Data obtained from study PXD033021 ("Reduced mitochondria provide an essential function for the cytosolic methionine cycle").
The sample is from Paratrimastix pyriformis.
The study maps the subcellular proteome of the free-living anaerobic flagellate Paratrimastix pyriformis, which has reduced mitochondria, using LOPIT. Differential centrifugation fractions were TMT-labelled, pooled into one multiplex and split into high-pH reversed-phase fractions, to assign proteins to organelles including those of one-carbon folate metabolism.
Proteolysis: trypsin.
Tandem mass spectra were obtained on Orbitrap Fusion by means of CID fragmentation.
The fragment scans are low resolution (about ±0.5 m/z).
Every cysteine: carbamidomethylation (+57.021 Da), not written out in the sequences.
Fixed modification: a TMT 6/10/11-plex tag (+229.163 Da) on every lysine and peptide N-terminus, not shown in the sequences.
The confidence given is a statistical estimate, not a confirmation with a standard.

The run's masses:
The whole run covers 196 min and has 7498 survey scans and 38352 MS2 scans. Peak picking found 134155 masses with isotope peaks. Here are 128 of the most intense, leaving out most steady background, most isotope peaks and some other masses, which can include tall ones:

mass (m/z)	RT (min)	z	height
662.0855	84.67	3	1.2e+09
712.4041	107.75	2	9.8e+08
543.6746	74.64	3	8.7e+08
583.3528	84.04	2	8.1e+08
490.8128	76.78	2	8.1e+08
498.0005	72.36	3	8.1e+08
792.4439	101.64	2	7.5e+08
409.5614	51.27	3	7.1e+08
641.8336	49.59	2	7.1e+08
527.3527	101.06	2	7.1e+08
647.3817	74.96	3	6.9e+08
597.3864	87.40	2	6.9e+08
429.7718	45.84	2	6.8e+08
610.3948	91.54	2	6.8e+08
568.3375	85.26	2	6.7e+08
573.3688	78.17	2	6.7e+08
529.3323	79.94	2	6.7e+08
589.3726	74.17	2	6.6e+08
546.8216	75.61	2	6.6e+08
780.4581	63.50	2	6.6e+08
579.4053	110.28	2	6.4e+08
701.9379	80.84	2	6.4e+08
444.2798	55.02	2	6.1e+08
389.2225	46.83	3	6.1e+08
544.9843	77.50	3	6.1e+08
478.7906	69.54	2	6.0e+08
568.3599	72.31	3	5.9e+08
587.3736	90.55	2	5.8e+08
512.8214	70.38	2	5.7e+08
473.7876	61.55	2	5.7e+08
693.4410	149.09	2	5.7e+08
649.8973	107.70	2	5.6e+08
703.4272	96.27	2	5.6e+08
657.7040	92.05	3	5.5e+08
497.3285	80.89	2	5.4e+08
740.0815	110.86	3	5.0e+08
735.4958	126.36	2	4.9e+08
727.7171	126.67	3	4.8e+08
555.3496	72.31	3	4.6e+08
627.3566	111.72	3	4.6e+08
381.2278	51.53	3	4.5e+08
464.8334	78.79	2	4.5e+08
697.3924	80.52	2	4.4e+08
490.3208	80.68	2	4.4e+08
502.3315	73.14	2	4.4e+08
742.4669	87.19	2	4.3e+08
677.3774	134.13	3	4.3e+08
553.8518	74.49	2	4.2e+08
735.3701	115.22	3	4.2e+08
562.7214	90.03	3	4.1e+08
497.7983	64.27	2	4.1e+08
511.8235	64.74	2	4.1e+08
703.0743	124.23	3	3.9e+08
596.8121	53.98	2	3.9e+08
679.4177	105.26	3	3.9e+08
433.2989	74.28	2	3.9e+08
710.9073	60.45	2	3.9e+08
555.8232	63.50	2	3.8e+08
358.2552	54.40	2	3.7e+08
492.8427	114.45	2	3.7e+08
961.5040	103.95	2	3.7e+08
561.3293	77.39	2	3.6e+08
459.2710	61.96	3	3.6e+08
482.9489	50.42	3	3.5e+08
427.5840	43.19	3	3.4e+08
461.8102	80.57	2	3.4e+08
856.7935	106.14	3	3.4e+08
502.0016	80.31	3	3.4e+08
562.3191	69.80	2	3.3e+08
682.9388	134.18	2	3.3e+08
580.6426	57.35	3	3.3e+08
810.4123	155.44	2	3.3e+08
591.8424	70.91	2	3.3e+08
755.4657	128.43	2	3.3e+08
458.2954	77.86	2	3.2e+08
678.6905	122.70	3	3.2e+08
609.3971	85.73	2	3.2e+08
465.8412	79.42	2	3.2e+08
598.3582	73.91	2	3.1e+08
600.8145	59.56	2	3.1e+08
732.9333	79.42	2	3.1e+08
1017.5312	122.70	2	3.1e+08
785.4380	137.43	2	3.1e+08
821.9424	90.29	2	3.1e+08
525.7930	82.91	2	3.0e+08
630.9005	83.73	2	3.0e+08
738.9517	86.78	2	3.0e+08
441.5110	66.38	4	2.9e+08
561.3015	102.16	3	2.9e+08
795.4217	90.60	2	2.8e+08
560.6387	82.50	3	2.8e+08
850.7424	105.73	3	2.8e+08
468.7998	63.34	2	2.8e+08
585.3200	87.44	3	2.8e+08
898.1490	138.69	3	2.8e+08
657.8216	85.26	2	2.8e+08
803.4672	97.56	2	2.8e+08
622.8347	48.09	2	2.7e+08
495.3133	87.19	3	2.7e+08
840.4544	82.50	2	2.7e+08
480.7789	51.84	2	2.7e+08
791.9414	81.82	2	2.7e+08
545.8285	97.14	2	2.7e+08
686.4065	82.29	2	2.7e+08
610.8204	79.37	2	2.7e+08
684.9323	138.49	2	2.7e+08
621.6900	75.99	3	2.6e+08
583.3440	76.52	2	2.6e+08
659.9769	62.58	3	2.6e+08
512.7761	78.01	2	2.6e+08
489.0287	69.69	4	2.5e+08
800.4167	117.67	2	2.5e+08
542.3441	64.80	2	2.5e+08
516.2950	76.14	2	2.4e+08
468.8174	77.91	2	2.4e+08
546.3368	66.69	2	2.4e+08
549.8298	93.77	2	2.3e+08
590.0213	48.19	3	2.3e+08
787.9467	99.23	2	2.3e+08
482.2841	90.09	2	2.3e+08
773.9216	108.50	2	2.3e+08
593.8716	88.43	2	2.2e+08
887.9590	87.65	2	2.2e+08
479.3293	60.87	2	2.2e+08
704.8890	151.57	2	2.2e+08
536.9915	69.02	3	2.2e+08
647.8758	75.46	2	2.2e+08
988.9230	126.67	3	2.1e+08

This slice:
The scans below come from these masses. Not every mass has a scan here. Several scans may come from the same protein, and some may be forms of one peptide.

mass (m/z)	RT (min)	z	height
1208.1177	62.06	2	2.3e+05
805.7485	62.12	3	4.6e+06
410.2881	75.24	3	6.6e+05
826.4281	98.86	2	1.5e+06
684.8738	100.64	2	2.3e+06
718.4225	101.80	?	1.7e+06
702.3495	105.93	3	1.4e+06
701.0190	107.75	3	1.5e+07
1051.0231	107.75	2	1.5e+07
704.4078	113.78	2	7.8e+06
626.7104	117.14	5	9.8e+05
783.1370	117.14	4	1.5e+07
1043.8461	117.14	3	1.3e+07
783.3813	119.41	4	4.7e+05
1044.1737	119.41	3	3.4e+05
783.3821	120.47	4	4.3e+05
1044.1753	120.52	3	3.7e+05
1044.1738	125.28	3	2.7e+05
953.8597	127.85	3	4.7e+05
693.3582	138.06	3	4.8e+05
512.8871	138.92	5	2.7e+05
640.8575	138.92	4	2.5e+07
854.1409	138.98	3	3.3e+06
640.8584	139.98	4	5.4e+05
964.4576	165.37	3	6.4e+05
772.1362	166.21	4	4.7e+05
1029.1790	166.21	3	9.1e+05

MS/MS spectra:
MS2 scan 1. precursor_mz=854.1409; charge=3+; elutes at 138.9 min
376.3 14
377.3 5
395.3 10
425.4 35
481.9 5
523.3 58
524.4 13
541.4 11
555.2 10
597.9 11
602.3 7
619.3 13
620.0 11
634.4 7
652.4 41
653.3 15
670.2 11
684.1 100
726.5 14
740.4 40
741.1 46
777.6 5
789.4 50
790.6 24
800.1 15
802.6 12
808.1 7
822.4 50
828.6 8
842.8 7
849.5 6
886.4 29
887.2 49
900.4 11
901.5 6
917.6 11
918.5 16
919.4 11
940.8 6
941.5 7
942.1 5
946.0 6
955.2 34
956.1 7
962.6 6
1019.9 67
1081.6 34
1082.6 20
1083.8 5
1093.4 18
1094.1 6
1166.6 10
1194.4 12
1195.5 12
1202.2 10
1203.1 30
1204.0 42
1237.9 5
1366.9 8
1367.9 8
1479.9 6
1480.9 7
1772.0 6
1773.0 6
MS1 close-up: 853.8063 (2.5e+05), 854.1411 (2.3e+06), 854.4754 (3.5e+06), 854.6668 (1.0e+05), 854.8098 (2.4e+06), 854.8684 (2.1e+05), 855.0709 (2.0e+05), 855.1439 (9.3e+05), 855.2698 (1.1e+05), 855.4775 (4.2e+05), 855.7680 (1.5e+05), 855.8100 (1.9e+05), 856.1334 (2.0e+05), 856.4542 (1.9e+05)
Interpreted peaks: 376.3: y_1, 523.3: y_2, 652.4: y_3, 789.4: y_4, 395.3: y_4^2+, 918.5: y_5, 1081.6: y_6, 541.4: y_6^2+, 597.9: y_7^2+, 726.5: y_9^2+, 800.1: y_10^2+, 377.3: b_1, 849.5: b_3, 425.4: b_3^2+, 962.6: b_4, 481.9: b_4^2+, 555.2: b_5^2+, 1237.9: b_6, 619.3: b_6^2+, 1366.9: b_7, 684.1: b_7^2+, 1479.9: b_8, 740.4: b_8^2+, 822.4: b_9^2+, 1772.0: b_10, 886.4: b_10^2+, 955.2: b_11^2+, 1019.9: b_12^2+, 1093.4: b_13^2+, 634.4: y_3-18, 900.4: y_5-18, 946.0: b_11-18^2+, 524.4: y_2 M+1, 653.3: y_3 M+1, 919.4: y_5 M+1, 1082.6: y_6 M+1, 1367.9: b_7 M+1, 1480.9: b_8 M+1, 1773.0: b_10 M+1
Top candidate: FKDIFQEIYEHEFK - almost certain, 99%

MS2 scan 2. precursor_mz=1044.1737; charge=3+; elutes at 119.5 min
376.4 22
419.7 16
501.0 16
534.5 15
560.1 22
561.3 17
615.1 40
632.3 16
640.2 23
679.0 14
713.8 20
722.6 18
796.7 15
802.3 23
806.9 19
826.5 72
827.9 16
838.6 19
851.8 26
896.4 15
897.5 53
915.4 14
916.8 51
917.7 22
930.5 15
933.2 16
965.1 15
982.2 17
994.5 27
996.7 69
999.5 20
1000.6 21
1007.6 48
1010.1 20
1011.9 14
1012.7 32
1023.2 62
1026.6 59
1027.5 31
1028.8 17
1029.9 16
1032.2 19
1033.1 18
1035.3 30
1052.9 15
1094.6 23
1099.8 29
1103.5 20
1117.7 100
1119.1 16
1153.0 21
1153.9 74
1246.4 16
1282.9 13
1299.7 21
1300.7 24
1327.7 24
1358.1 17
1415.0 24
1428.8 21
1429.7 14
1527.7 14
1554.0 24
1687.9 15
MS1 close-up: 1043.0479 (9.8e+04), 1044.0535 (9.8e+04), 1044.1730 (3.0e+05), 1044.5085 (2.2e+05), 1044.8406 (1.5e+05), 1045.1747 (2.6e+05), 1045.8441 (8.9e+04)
Interpreted peaks: 376.4: y_1, 826.5: y_5, 897.5: y_6, 1026.6: y_7, 1299.7: y_9, 1428.8: y_10, 1527.7: y_11, 1687.9: y_12, 632.3: b_4, 1000.6: b_7, 501.0: b_7^2+, 615.1: b_9^2+, 679.0: b_10^2+, 722.6: b_11^2+, 916.8: b_14^2+, 996.7: b_15^2+, 1052.9: b_16^2+, 1117.7: b_17^2+, 1153.0: b_18^2+, 1246.4: b_20^2+, 1327.7: b_21^2+, 1007.6: y_15-18^2+, 1027.5: y_7 M+1, 1429.7: y_10 M+1
Top candidate: LAAFCHAVEQSCVECIEAGQ(+0.98)YTK - highly likely, 95%

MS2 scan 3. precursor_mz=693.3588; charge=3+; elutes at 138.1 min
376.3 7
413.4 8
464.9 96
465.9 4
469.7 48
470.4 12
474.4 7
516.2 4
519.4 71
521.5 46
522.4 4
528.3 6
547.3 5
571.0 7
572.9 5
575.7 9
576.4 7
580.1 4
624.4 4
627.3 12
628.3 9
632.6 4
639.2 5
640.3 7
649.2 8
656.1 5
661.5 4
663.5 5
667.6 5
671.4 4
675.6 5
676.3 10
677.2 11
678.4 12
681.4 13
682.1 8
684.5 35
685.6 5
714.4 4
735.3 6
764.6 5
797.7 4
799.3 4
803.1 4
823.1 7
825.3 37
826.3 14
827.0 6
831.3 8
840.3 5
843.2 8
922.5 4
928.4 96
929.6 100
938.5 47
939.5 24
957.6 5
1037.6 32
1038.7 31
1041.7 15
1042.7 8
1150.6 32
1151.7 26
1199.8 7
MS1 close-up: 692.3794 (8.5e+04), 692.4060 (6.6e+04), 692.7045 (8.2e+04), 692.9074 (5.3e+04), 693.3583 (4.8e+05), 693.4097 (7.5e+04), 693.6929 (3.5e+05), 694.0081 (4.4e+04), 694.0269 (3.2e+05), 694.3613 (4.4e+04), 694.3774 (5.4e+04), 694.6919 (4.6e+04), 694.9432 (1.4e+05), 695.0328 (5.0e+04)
Interpreted peaks: 528.3: y_4, 627.3: y_5, 684.5: y_6, 831.3: y_7, 928.4: y_8, 464.9: y_8^2+, 1041.7: y_9, 521.5: y_9^2+, 571.0: y_10^2+, 639.2: b_3, 825.3: b_5, 938.5: b_6, 1037.6: b_7, 519.4: b_7^2+, 1150.6: b_8, 575.7: b_8^2+, 624.4: b_9^2+, 676.3: y_12-17^2+ or y_12-18^2+, 685.6: y_6 M+1, 826.3: b_5 M+1, 939.5: b_6 M+1, 1042.7: y_9 M+1, 1151.7: b_8 M+1
Top candidate: DYMADLVLPFGVDTHR - almost certain, 99%

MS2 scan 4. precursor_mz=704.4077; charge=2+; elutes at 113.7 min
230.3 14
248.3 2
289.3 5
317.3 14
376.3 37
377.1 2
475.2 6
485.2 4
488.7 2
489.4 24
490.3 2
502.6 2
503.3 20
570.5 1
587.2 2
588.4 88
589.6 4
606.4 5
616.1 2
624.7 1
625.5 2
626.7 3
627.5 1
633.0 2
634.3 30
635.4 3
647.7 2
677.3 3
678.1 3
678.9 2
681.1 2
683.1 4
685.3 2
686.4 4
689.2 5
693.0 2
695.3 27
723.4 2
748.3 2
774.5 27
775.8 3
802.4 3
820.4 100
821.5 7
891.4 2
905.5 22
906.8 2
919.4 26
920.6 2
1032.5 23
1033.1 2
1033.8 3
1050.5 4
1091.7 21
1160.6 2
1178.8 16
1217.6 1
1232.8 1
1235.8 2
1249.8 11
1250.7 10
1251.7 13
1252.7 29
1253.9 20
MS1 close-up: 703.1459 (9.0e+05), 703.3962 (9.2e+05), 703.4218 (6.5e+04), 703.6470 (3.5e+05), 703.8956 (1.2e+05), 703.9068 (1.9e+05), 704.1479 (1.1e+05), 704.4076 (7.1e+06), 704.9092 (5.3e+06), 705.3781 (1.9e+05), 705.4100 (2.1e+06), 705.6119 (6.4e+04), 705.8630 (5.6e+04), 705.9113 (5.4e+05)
Interpreted peaks: 376.3: y_1, 489.4: y_2, 588.4: y_3, 774.5: y_5, 905.5: y_6, 1091.7: y_7, 317.3: b_1, 503.3: b_2, 634.3: b_3, 820.4: b_5, 919.4: b_6, 1032.5: b_7, 686.4: y_4-17, 485.2: b_2-18, 802.4: b_5-18, 289.3: a_1, 475.2: a_2, 606.4: a_3, 677.3: a_4, 695.3: p-18^2+, 377.1: y_1 M+1, 490.3: y_2 M+1, 589.6: y_3 M+1, 635.4: b_3 M+1, 821.5: b_5 M+1, 920.6: b_6 M+1
Top candidate: SWMADVIK - almost certain, 99%

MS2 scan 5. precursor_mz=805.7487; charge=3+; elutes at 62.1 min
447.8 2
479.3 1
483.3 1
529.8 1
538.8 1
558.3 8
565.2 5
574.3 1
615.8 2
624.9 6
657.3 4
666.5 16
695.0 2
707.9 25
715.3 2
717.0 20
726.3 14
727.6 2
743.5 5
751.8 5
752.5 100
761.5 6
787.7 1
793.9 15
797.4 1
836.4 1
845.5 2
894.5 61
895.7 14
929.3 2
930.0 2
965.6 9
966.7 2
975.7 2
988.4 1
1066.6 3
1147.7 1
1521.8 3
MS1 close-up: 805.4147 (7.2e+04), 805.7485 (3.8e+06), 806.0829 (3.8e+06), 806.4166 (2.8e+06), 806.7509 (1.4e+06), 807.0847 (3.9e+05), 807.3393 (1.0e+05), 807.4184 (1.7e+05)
Interpreted peaks: 558.3: y_5, 797.4: y_8, 894.5: y_9, 447.8: y_9^2+, 965.6: y_10, 1066.6: y_11, 624.9: b_11^2+, 1521.8: b_14, 761.5: b_14^2+, 929.3: b_18^2+, 615.8: b_11-18^2+, 666.5: b_12-18^2+, 717.0: b_13-18^2+, 752.5: b_14-18^2+, 726.3: y_7 or b_13^2+, 895.7: y_9 M+1, 966.7: y_10 M+1
Top candidate: TASNEATATATTTAPAPAPTQGR - highly likely, 90%

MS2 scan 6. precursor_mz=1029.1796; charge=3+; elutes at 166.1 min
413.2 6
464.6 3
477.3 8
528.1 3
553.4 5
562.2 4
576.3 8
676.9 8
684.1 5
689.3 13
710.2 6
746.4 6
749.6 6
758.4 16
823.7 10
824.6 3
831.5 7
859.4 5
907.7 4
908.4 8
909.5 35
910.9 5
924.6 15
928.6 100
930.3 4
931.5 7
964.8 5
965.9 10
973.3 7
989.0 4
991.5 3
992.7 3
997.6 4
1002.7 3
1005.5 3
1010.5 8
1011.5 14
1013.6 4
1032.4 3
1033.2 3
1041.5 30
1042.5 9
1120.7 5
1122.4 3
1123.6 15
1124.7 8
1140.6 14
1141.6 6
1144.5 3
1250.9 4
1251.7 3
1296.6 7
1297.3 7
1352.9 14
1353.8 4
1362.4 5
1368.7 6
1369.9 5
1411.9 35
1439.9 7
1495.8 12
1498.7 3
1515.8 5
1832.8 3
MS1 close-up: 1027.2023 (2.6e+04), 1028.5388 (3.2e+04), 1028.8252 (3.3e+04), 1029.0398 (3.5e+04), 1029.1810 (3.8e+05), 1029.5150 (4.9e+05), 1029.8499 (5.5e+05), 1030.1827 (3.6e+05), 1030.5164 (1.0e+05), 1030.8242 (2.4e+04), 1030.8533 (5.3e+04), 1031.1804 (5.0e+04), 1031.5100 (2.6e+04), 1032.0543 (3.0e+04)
Compared with scan 3, this peptide measures about 1007.46 Da heavier. Recurring here: scan 3's y_7, y_8 and y_9. Shifted by that mass: scan 3's b_5 to 1832.8 (b_15 here).
Interpreted peaks: 413.2: y_3, 831.5: y_7, 928.6: y_8, 1041.5: y_9, 1140.6: y_10, 1368.7: y_12, 1439.9: y_13, 576.3: b_4, 689.3: b_5, 746.4: b_6, 909.5: b_7, 1010.5: b_8, 1123.6: b_9, 1352.9: b_11, 1515.8: b_12, 758.4: b_12^2+, 823.7: b_13^2+, 1832.8: b_15, 1498.7: b_12-17, 1042.5: y_9 M+1, 1124.7: b_9 M+1, 1141.6: y_10 M+1, 1353.8: b_11 M+1
Top candidate: DSGSLGYTINDYMADLVLPFGVDTHR - almost certain, 99%

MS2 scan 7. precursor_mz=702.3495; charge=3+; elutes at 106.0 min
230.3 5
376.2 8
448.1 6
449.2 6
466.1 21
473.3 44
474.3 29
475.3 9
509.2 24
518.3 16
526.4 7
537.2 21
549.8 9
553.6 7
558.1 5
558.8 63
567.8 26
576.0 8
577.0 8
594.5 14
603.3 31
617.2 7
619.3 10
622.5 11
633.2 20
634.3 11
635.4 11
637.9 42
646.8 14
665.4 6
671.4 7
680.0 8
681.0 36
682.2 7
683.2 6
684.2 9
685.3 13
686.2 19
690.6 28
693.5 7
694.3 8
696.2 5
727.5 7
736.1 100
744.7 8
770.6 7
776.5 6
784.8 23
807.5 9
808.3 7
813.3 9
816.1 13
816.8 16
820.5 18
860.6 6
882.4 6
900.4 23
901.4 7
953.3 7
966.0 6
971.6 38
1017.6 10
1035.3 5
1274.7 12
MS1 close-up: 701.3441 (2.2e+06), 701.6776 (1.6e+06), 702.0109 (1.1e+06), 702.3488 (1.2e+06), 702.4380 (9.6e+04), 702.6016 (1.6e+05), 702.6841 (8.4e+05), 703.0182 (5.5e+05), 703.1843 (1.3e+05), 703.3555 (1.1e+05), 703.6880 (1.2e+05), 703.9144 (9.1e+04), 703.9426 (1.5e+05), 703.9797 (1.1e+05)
Interpreted peaks: 466.1: y_3, 537.2: y_4, 813.3: y_6, 900.4: y_7, 971.6: y_8, 1035.3: b_8, 518.3: b_8^2+, 567.8: b_9^2+, 603.3: b_10^2+, 646.8: b_11^2+, 784.8: b_13^2+, 820.5: b_14^2+, 966.0: b_16^2+, 448.1: y_3-18, 449.2: y_3-17, 882.4: y_7-18, 509.2: b_8-18^2+, 558.8: b_9-18^2+, 594.5: b_10-18^2+, 637.9: b_11-18^2+, 694.3: b_12-18^2+, 901.4: y_7 M+1
Top candidate: GEETSTNSVASIYAW(+3.99)TR - about even, 40%

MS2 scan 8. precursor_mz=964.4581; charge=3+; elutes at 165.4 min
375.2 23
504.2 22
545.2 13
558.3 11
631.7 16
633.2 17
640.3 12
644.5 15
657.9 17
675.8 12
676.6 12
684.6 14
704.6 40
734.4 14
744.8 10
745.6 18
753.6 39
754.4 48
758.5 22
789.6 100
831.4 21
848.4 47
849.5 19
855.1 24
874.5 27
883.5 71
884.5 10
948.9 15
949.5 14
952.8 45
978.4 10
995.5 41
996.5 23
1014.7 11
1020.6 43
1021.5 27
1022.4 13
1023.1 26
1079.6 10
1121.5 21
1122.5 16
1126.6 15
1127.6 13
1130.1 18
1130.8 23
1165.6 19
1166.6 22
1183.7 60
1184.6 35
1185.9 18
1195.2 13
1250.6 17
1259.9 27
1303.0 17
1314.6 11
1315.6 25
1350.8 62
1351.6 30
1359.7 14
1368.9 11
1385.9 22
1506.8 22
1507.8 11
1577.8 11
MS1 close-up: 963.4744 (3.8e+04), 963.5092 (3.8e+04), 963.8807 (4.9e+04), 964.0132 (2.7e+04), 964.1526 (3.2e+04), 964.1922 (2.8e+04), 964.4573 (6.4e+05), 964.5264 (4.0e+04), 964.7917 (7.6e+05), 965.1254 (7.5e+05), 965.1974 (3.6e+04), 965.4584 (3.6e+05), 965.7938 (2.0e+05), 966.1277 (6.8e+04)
Interpreted peaks: 375.2: y_3, 504.2: y_4, 633.2: y_5, 734.4: y_6, 848.4: y_7, 995.5: y_8, 1126.6: y_9, 1183.7: y_10, 1314.6: y_11, 657.9: y_11^2+, 1385.9: y_12, 545.2: b_2, 644.5: b_3, 758.5: b_4, 1020.6: b_6, 1121.5: b_7, 1350.8: b_10, 704.6: b_11^2+, 1506.8: b_12, 754.4: b_12^2+, 1577.8: b_13, 789.6: b_13^2+, 855.1: b_14^2+, 883.5: b_15^2+, 1079.6: b_18^2+, 1130.1: b_19^2+, 1303.0: b_22^2+, 831.4: y_7-17, 1166.6: y_10-17, 874.5: b_15-18^2+, 849.5: y_7 M+1, 996.5: y_8 M+1, 1021.5: b_6 M+1, 1122.5: b_7 M+1, 1127.6: y_9 M+1, 1184.6: y_10 M+1, 1351.6: b_10 M+1, 1507.8: b_12 M+1
Top candidate: WEVNN(+0.98)FTTGAGVAMGMFNTEESIR - more likely than not, 75%; else WEVN(+0.98)NFTTGAGVAMGMFNTEESIR - less likely, 20%
Too few site-determining ions to place the modification firmly.

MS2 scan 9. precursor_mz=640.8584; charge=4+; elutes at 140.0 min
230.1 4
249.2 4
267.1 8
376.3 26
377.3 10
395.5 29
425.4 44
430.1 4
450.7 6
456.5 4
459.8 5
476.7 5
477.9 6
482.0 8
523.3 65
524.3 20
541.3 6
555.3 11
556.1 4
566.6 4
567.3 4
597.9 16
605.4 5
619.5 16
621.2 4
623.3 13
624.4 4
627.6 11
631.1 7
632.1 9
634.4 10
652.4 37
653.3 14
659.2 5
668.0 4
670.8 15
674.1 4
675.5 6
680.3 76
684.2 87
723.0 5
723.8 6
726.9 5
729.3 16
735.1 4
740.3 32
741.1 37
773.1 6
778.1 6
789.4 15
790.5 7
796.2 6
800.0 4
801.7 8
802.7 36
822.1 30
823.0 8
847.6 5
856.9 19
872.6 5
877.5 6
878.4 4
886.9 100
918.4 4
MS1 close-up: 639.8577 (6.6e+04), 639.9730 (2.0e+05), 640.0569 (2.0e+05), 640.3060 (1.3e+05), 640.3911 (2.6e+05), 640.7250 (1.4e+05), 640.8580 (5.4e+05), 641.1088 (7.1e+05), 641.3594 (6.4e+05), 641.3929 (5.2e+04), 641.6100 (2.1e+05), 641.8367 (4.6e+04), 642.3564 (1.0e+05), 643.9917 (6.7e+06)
The same neutral mass as scan 1, at another charge. Recurring here: scan 1's y_1, y_2, y_3, y_4, y_4^2+, y_5, y_7^2+ and y_10^2+.
Interpreted peaks: 376.3: y_1, 523.3: y_2, 652.4: y_3, 789.4: y_4, 395.5: y_4^2+, 918.4: y_5, 597.9: y_7^2+, 800.0: y_10^2+, 856.9: y_11^2+, 425.4: b_3^2+, 555.3: b_5^2+, 619.5: b_6^2+, 684.2: b_7^2+, 740.3: b_8^2+, 822.1: b_9^2+, 886.9: b_10^2+, 680.3: b_12^3+, 634.4: y_3-18, 524.3: y_2 M+1, 653.3: y_3 M+1, 790.5: y_4 M+1
Top candidate: FKDIFQEIYEHEFK - almost certain, 99%

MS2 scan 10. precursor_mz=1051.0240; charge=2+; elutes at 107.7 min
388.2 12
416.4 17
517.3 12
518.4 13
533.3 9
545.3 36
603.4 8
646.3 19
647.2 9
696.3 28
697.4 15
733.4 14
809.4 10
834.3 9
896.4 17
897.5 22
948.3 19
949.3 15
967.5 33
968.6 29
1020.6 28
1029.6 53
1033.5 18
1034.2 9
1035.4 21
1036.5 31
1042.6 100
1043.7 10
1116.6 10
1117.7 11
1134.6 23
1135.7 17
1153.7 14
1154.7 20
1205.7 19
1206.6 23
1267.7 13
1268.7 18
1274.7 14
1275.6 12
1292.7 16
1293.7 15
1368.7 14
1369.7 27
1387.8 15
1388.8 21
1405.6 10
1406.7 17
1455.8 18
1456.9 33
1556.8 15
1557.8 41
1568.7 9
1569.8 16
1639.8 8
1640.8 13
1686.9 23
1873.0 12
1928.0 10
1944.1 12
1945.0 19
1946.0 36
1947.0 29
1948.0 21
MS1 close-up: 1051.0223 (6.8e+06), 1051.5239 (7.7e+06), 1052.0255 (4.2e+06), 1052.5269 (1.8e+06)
Interpreted peaks: 533.3: y_4, 696.3: y_5, 809.4: y_6, 896.4: y_7, 967.5: y_8, 1153.7: y_10, 1267.7: y_11, 1368.7: y_12, 1455.8: y_13, 1556.8: y_14, 416.4: b_2, 545.3: b_3, 646.3: b_4, 733.4: b_5, 834.3: b_6, 948.3: b_7, 1035.4: b_8, 1134.6: b_9, 1205.7: b_10, 1292.7: b_11, 1405.6: b_12, 1568.7: b_13, 1639.8: b_14, 1116.6: b_9-18, 1274.7: b_11-18, 1387.8: b_12-18, 1388.8: b_12-17, 388.2: a_2, 517.3: a_3, 647.2: b_4 M+1, 697.4: y_5 M+1, 1135.7: b_9 M+1, 1293.7: b_11 M+1
Top candidate: GEETSTNSVASIYAWTR - almost certain, 99%

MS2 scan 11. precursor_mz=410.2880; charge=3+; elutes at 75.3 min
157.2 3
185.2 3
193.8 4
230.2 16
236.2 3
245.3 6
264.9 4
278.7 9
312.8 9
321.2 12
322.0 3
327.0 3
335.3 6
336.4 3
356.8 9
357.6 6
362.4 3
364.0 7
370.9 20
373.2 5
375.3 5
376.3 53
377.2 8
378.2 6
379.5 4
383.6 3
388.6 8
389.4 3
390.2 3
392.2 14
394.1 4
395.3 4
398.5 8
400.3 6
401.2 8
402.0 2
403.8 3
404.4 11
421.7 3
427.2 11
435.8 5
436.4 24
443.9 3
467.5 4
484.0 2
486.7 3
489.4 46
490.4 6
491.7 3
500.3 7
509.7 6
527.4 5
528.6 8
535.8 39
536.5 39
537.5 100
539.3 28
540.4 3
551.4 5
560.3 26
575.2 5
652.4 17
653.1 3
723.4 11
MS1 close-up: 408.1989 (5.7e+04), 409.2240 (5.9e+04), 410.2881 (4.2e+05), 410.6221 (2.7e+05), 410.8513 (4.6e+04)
Interpreted peaks: 376.3: y_1, 489.4: y_2, 560.3: y_3, 278.7: b_3^2+, 370.9: b_5^2+, 427.2: b_6^2+, 539.3: b_3-17, 404.4: p-18^3+, 377.2: y_1 M+1, 490.4: y_2 M+1, 540.4: b_3-17 M+1
Top candidate: RLGIALK - more likely than not, 65%

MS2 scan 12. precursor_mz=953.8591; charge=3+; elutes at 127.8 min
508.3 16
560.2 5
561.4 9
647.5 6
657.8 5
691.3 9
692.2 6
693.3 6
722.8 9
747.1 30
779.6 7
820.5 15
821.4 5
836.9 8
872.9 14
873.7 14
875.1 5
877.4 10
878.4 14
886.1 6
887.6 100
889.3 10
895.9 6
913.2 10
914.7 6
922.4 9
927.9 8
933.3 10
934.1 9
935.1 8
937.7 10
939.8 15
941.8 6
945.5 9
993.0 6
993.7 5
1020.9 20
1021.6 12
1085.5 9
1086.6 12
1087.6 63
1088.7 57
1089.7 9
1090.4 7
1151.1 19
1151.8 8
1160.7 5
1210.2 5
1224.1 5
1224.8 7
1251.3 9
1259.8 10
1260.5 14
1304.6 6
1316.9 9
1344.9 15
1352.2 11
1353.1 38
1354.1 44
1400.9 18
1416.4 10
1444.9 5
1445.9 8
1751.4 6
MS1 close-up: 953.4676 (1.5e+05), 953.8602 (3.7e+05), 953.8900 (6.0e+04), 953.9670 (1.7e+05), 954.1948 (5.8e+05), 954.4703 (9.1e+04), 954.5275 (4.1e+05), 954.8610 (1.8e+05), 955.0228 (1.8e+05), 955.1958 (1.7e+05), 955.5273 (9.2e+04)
Interpreted peaks: 561.4: y_5, 1444.9: y_11, 722.8: y_11^2+, 779.6: y_12^2+, 836.9: y_13^2+, 1085.5: y_18^2+, 1151.1: y_19^2+, 560.2: b_3, 691.3: b_4, 820.5: b_5, 877.4: b_6, 1086.6: b_16^2+, 1160.7: a_9, 1020.9: y_17^2+ or b_15-18^2+, 1087.6: y_10 or b_8, 821.4: b_5 M+1
Top candidate: GCLMEGPLTNLKPSTLQFAPAR - almost certain, 99%

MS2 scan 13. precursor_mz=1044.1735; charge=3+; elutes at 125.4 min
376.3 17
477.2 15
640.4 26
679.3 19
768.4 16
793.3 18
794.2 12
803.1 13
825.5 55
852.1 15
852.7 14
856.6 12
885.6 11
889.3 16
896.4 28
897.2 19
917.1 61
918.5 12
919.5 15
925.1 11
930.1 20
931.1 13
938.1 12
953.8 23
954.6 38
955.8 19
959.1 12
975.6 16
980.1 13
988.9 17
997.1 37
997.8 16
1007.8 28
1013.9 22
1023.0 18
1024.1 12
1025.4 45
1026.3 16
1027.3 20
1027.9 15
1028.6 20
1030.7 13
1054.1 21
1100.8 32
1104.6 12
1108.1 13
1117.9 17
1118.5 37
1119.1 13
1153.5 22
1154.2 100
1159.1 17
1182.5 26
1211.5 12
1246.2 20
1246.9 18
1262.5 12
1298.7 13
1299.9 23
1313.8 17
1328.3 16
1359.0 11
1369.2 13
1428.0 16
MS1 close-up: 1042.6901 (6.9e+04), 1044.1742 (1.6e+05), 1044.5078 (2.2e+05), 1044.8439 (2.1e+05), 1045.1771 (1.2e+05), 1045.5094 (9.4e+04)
Interpreted peaks: 376.3: y_1, 477.2: y_2, 640.4: y_3, 768.4: y_4, 825.5: y_5, 896.4: y_6, 1025.4: y_7, 1298.7: y_9, 1359.0: y_21^2+, 679.3: b_10^2+, 803.1: b_12^2+, 852.7: b_13^2+, 917.1: b_14^2+, 997.1: b_15^2+, 1118.5: b_17^2+, 1153.5: b_18^2+, 1182.5: b_19^2+, 1246.2: b_20^2+, 1369.2: b_22-18^2+, 1026.3: y_7 M+1
Top candidate: LAAFCHAVEQ(+0.98)SCVECIEAGQYTK - about even, 45%

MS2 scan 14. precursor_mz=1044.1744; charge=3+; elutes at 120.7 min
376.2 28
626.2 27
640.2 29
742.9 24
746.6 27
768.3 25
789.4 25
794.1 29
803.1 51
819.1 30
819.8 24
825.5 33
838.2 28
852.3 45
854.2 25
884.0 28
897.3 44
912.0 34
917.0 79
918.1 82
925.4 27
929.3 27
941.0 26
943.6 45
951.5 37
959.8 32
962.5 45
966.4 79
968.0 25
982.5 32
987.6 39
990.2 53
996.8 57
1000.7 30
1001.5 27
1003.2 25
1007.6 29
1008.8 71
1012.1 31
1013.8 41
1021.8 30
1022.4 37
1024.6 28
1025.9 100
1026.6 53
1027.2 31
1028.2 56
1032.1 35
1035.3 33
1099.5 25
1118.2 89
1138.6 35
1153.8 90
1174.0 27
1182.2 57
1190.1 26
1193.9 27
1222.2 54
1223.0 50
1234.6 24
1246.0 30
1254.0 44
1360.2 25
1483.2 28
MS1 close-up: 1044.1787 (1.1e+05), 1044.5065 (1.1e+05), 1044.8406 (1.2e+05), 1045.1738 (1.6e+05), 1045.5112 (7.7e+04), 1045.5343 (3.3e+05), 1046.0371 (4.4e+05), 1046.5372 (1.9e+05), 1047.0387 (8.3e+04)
Same precursor as scan 2. A modification may sit on another residue here, which would move the fragments between the two sites. Recurring here: scan 2's b_7, b_14^2+, b_15^2+, b_20^2+ and y_1.
Interpreted peaks: 376.2: y_1, 640.2: y_3, 768.3: y_4, 825.5: y_5, 1138.6: y_8, 929.3: b_6, 1000.7: b_7, 1099.5: b_8, 803.1: b_12^2+, 852.3: b_13^2+, 917.0: b_14^2+, 996.8: b_15^2+, 1118.2: b_17^2+, 1153.8: b_18^2+, 1182.2: b_19^2+, 1246.0: b_20^2+, 982.5: b_7-18, 794.1: b_12-18^2+, 1007.6: y_7-18 or y_15-18^2+
Top candidate: LAAFCHAVEQ(+0.98)SCVECIEAGQYTK - highly likely, 85%

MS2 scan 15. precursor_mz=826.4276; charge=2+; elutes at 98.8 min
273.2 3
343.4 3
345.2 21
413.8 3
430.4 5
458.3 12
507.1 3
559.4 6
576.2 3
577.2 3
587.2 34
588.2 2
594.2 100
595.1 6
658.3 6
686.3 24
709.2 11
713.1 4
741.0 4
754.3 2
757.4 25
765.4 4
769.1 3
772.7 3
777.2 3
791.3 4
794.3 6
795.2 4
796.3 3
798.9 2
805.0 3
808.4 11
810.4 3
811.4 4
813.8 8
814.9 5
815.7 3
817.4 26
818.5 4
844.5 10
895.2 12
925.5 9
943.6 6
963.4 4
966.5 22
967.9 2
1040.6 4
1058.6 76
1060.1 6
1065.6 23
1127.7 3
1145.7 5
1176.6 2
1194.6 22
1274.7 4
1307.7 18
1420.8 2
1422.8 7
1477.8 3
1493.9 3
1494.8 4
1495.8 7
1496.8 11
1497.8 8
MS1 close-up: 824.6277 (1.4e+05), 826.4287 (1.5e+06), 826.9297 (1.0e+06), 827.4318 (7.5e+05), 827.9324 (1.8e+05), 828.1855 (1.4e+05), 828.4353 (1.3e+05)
Interpreted peaks: 507.1: y_4, 594.2: y_5, 709.2: y_6, 808.4: y_7, 895.2: y_8, 966.5: y_9, 1065.6: y_10, 1194.6: y_11, 1307.7: y_12, 345.2: b_1, 458.3: b_2, 587.2: b_3, 686.3: b_4, 757.4: b_5, 844.5: b_6, 943.6: b_7, 1058.6: b_8, 1145.7: b_9, 1420.8: b_11, 1477.8: b_12, 577.2: y_5-17, 1176.6: y_11-18, 925.5: b_7-18, 1040.6: b_8-18, 1127.7: b_9-18, 1274.7: b_10-18, 430.4: a_2, 559.4: a_3, 658.3: a_4, 817.4: p-18^2+, 588.2: b_3 M+1, 595.1: y_5 M+1
Top candidate: DIEVASVDSFQGR - almost certain, 99%

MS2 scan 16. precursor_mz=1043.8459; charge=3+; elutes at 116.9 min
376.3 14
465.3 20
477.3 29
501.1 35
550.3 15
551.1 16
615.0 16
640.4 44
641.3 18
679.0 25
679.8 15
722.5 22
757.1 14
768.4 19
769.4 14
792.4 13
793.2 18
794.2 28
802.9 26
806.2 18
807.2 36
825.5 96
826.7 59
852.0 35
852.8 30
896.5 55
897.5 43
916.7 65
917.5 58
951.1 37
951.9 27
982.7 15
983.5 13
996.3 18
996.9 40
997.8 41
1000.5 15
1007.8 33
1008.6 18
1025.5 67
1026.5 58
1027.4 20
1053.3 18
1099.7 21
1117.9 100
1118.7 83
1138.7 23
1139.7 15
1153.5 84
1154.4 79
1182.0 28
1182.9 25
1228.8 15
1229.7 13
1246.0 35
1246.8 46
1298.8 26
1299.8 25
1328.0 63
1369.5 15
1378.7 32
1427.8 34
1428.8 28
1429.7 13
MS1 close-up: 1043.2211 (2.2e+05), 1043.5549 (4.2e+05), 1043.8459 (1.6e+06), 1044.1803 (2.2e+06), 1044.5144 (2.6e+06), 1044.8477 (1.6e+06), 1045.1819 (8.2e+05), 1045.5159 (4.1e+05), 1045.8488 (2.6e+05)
Against scan 2, the neutral mass is about 0.98 Da lighter. Recurring here: scan 2's b_10^2+, b_11^2+, b_14^2+, b_15^2+, b_16^2+, b_17^2+, b_20^2+ and y_1.
Interpreted peaks: 376.3: y_1, 477.3: y_2, 640.4: y_3, 768.4: y_4, 825.5: y_5, 896.5: y_6, 1025.5: y_7, 1138.7: y_8, 1298.8: y_9, 1427.8: y_10, 792.4: b_5, 465.3: b_6^2+, 1000.5: b_7, 1099.7: b_8, 550.3: b_8^2+, 615.0: b_9^2+, 679.0: b_10^2+, 722.5: b_11^2+, 852.0: b_13^2+, 916.7: b_14^2+, 996.9: b_15^2+, 1053.3: b_16^2+, 1117.9: b_17^2+, 1153.5: b_18^2+, 1182.0: b_19^2+, 1246.0: b_20^2+, 641.3: y_3 M+1, 826.7: y_5 M+1, 1139.7: y_8 M+1, 1299.8: y_9 M+1, 1428.8: y_10 M+1
Top candidate: LAAFCHAVEQSCVECIEAGQYTK - almost certain, 99%

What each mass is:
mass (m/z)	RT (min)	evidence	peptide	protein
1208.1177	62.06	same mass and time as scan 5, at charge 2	TASNEATATATTTAPAPAPTQGR	Uncharacterized protein (A0ABQ8U5T1)
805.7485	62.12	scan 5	TASNEATATATTTAPAPAPTQGR	Uncharacterized protein (A0ABQ8U5T1)
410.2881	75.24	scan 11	RLGIALK (uncertain)	Uncharacterized protein (A0ABQ8U5T1), if the peptide is right
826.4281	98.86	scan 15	DIEVASVDSFQGR	Regulator of nonsense transcripts 1 (A0ABQ8UEK4)
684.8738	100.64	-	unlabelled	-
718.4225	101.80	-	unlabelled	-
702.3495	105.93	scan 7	GEETSTNSVASIYAW(+3.99)TR (only a guess)	Isocitrate dehydrogenase [NADP] (A0ABQ8USP9), if the peptide is right
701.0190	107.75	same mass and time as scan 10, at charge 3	GEETSTNSVASIYAWTR	Isocitrate dehydrogenase [NADP] (A0ABQ8USP9)
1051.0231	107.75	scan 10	GEETSTNSVASIYAWTR	Isocitrate dehydrogenase [NADP] (A0ABQ8USP9)
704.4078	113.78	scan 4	SWMADVIK	Uncharacterized protein (A0ABQ8UFN8)
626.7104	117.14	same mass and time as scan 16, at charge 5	LAAFCHAVEQSCVECIEAGQYTK	Isocitrate dehydrogenase [NADP] (A0ABQ8USP9)
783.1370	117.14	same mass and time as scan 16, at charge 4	LAAFCHAVEQSCVECIEAGQYTK	Isocitrate dehydrogenase [NADP] (A0ABQ8USP9)
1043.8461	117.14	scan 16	LAAFCHAVEQSCVECIEAGQYTK	Isocitrate dehydrogenase [NADP] (A0ABQ8USP9)
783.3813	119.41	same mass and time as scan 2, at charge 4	LAAFCHAVEQSCVECIEAGQ(+0.98)YTK	Isocitrate dehydrogenase [NADP] (A0ABQ8USP9)
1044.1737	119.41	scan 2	LAAFCHAVEQSCVECIEAGQ(+0.98)YTK	Isocitrate dehydrogenase [NADP] (A0ABQ8USP9)
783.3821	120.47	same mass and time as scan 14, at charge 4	LAAFCHAVEQ(+0.98)SCVECIEAGQYTK	Isocitrate dehydrogenase [NADP] (A0ABQ8USP9)
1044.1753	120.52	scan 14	LAAFCHAVEQ(+0.98)SCVECIEAGQYTK	Isocitrate dehydrogenase [NADP] (A0ABQ8USP9)
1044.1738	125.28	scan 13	LAAFCHAVEQ(+0.98)SCVECIEAGQYTK (only a guess)	Isocitrate dehydrogenase [NADP] (A0ABQ8USP9), if the peptide is right
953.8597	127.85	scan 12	GCLMEGPLTNLKPSTLQFAPAR	Regulator of nonsense transcripts 1 (A0ABQ8UEK4)
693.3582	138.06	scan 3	DYMADLVLPFGVDTHR	Uncharacterized protein (A0ABQ8UFN8)
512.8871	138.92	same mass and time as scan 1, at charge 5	FKDIFQEIYEHEFK	Isocitrate dehydrogenase [NADP] (A0ABQ8USP9)
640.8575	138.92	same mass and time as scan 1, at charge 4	FKDIFQEIYEHEFK	Isocitrate dehydrogenase [NADP] (A0ABQ8USP9)
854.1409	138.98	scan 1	FKDIFQEIYEHEFK	Isocitrate dehydrogenase [NADP] (A0ABQ8USP9)
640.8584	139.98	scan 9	FKDIFQEIYEHEFK	Isocitrate dehydrogenase [NADP] (A0ABQ8USP9)
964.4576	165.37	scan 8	WEVNN(+0.98)FTTGAGVAMGMFNTEESIR (site uncertain)	Isocitrate dehydrogenase [NADP] (A0ABQ8USP9)
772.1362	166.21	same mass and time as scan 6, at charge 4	DSGSLGYTINDYMADLVLPFGVDTHR	Uncharacterized protein (A0ABQ8UFN8)
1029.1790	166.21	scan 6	DSGSLGYTINDYMADLVLPFGVDTHR	Uncharacterized protein (A0ABQ8UFN8)

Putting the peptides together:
- Scans 1, 2, 8, 9, 10, 14 and 16: 4 peptides of Isocitrate dehydrogenase [NADP] (PAPYR_1538, A0ABQ8USP9). These scans cover residues 168-191, 224-237, 323-339 and 353-375 of its 415 residues. Scans 7 and 13 may belong here too.
- Scans 3, 4 and 6: 3 peptides of Uncharacterized protein (PAPYR_6354, A0ABQ8UFN8). These scans cover residues 214-239 and 245-252 of its 345 residues.
- Scans 12 and 15: 2 peptides of Regulator of nonsense transcripts 1 (PAPYR_9190, A0ABQ8UEK4). These scans cover residues 170-182 and 246-267 of its 473 residues.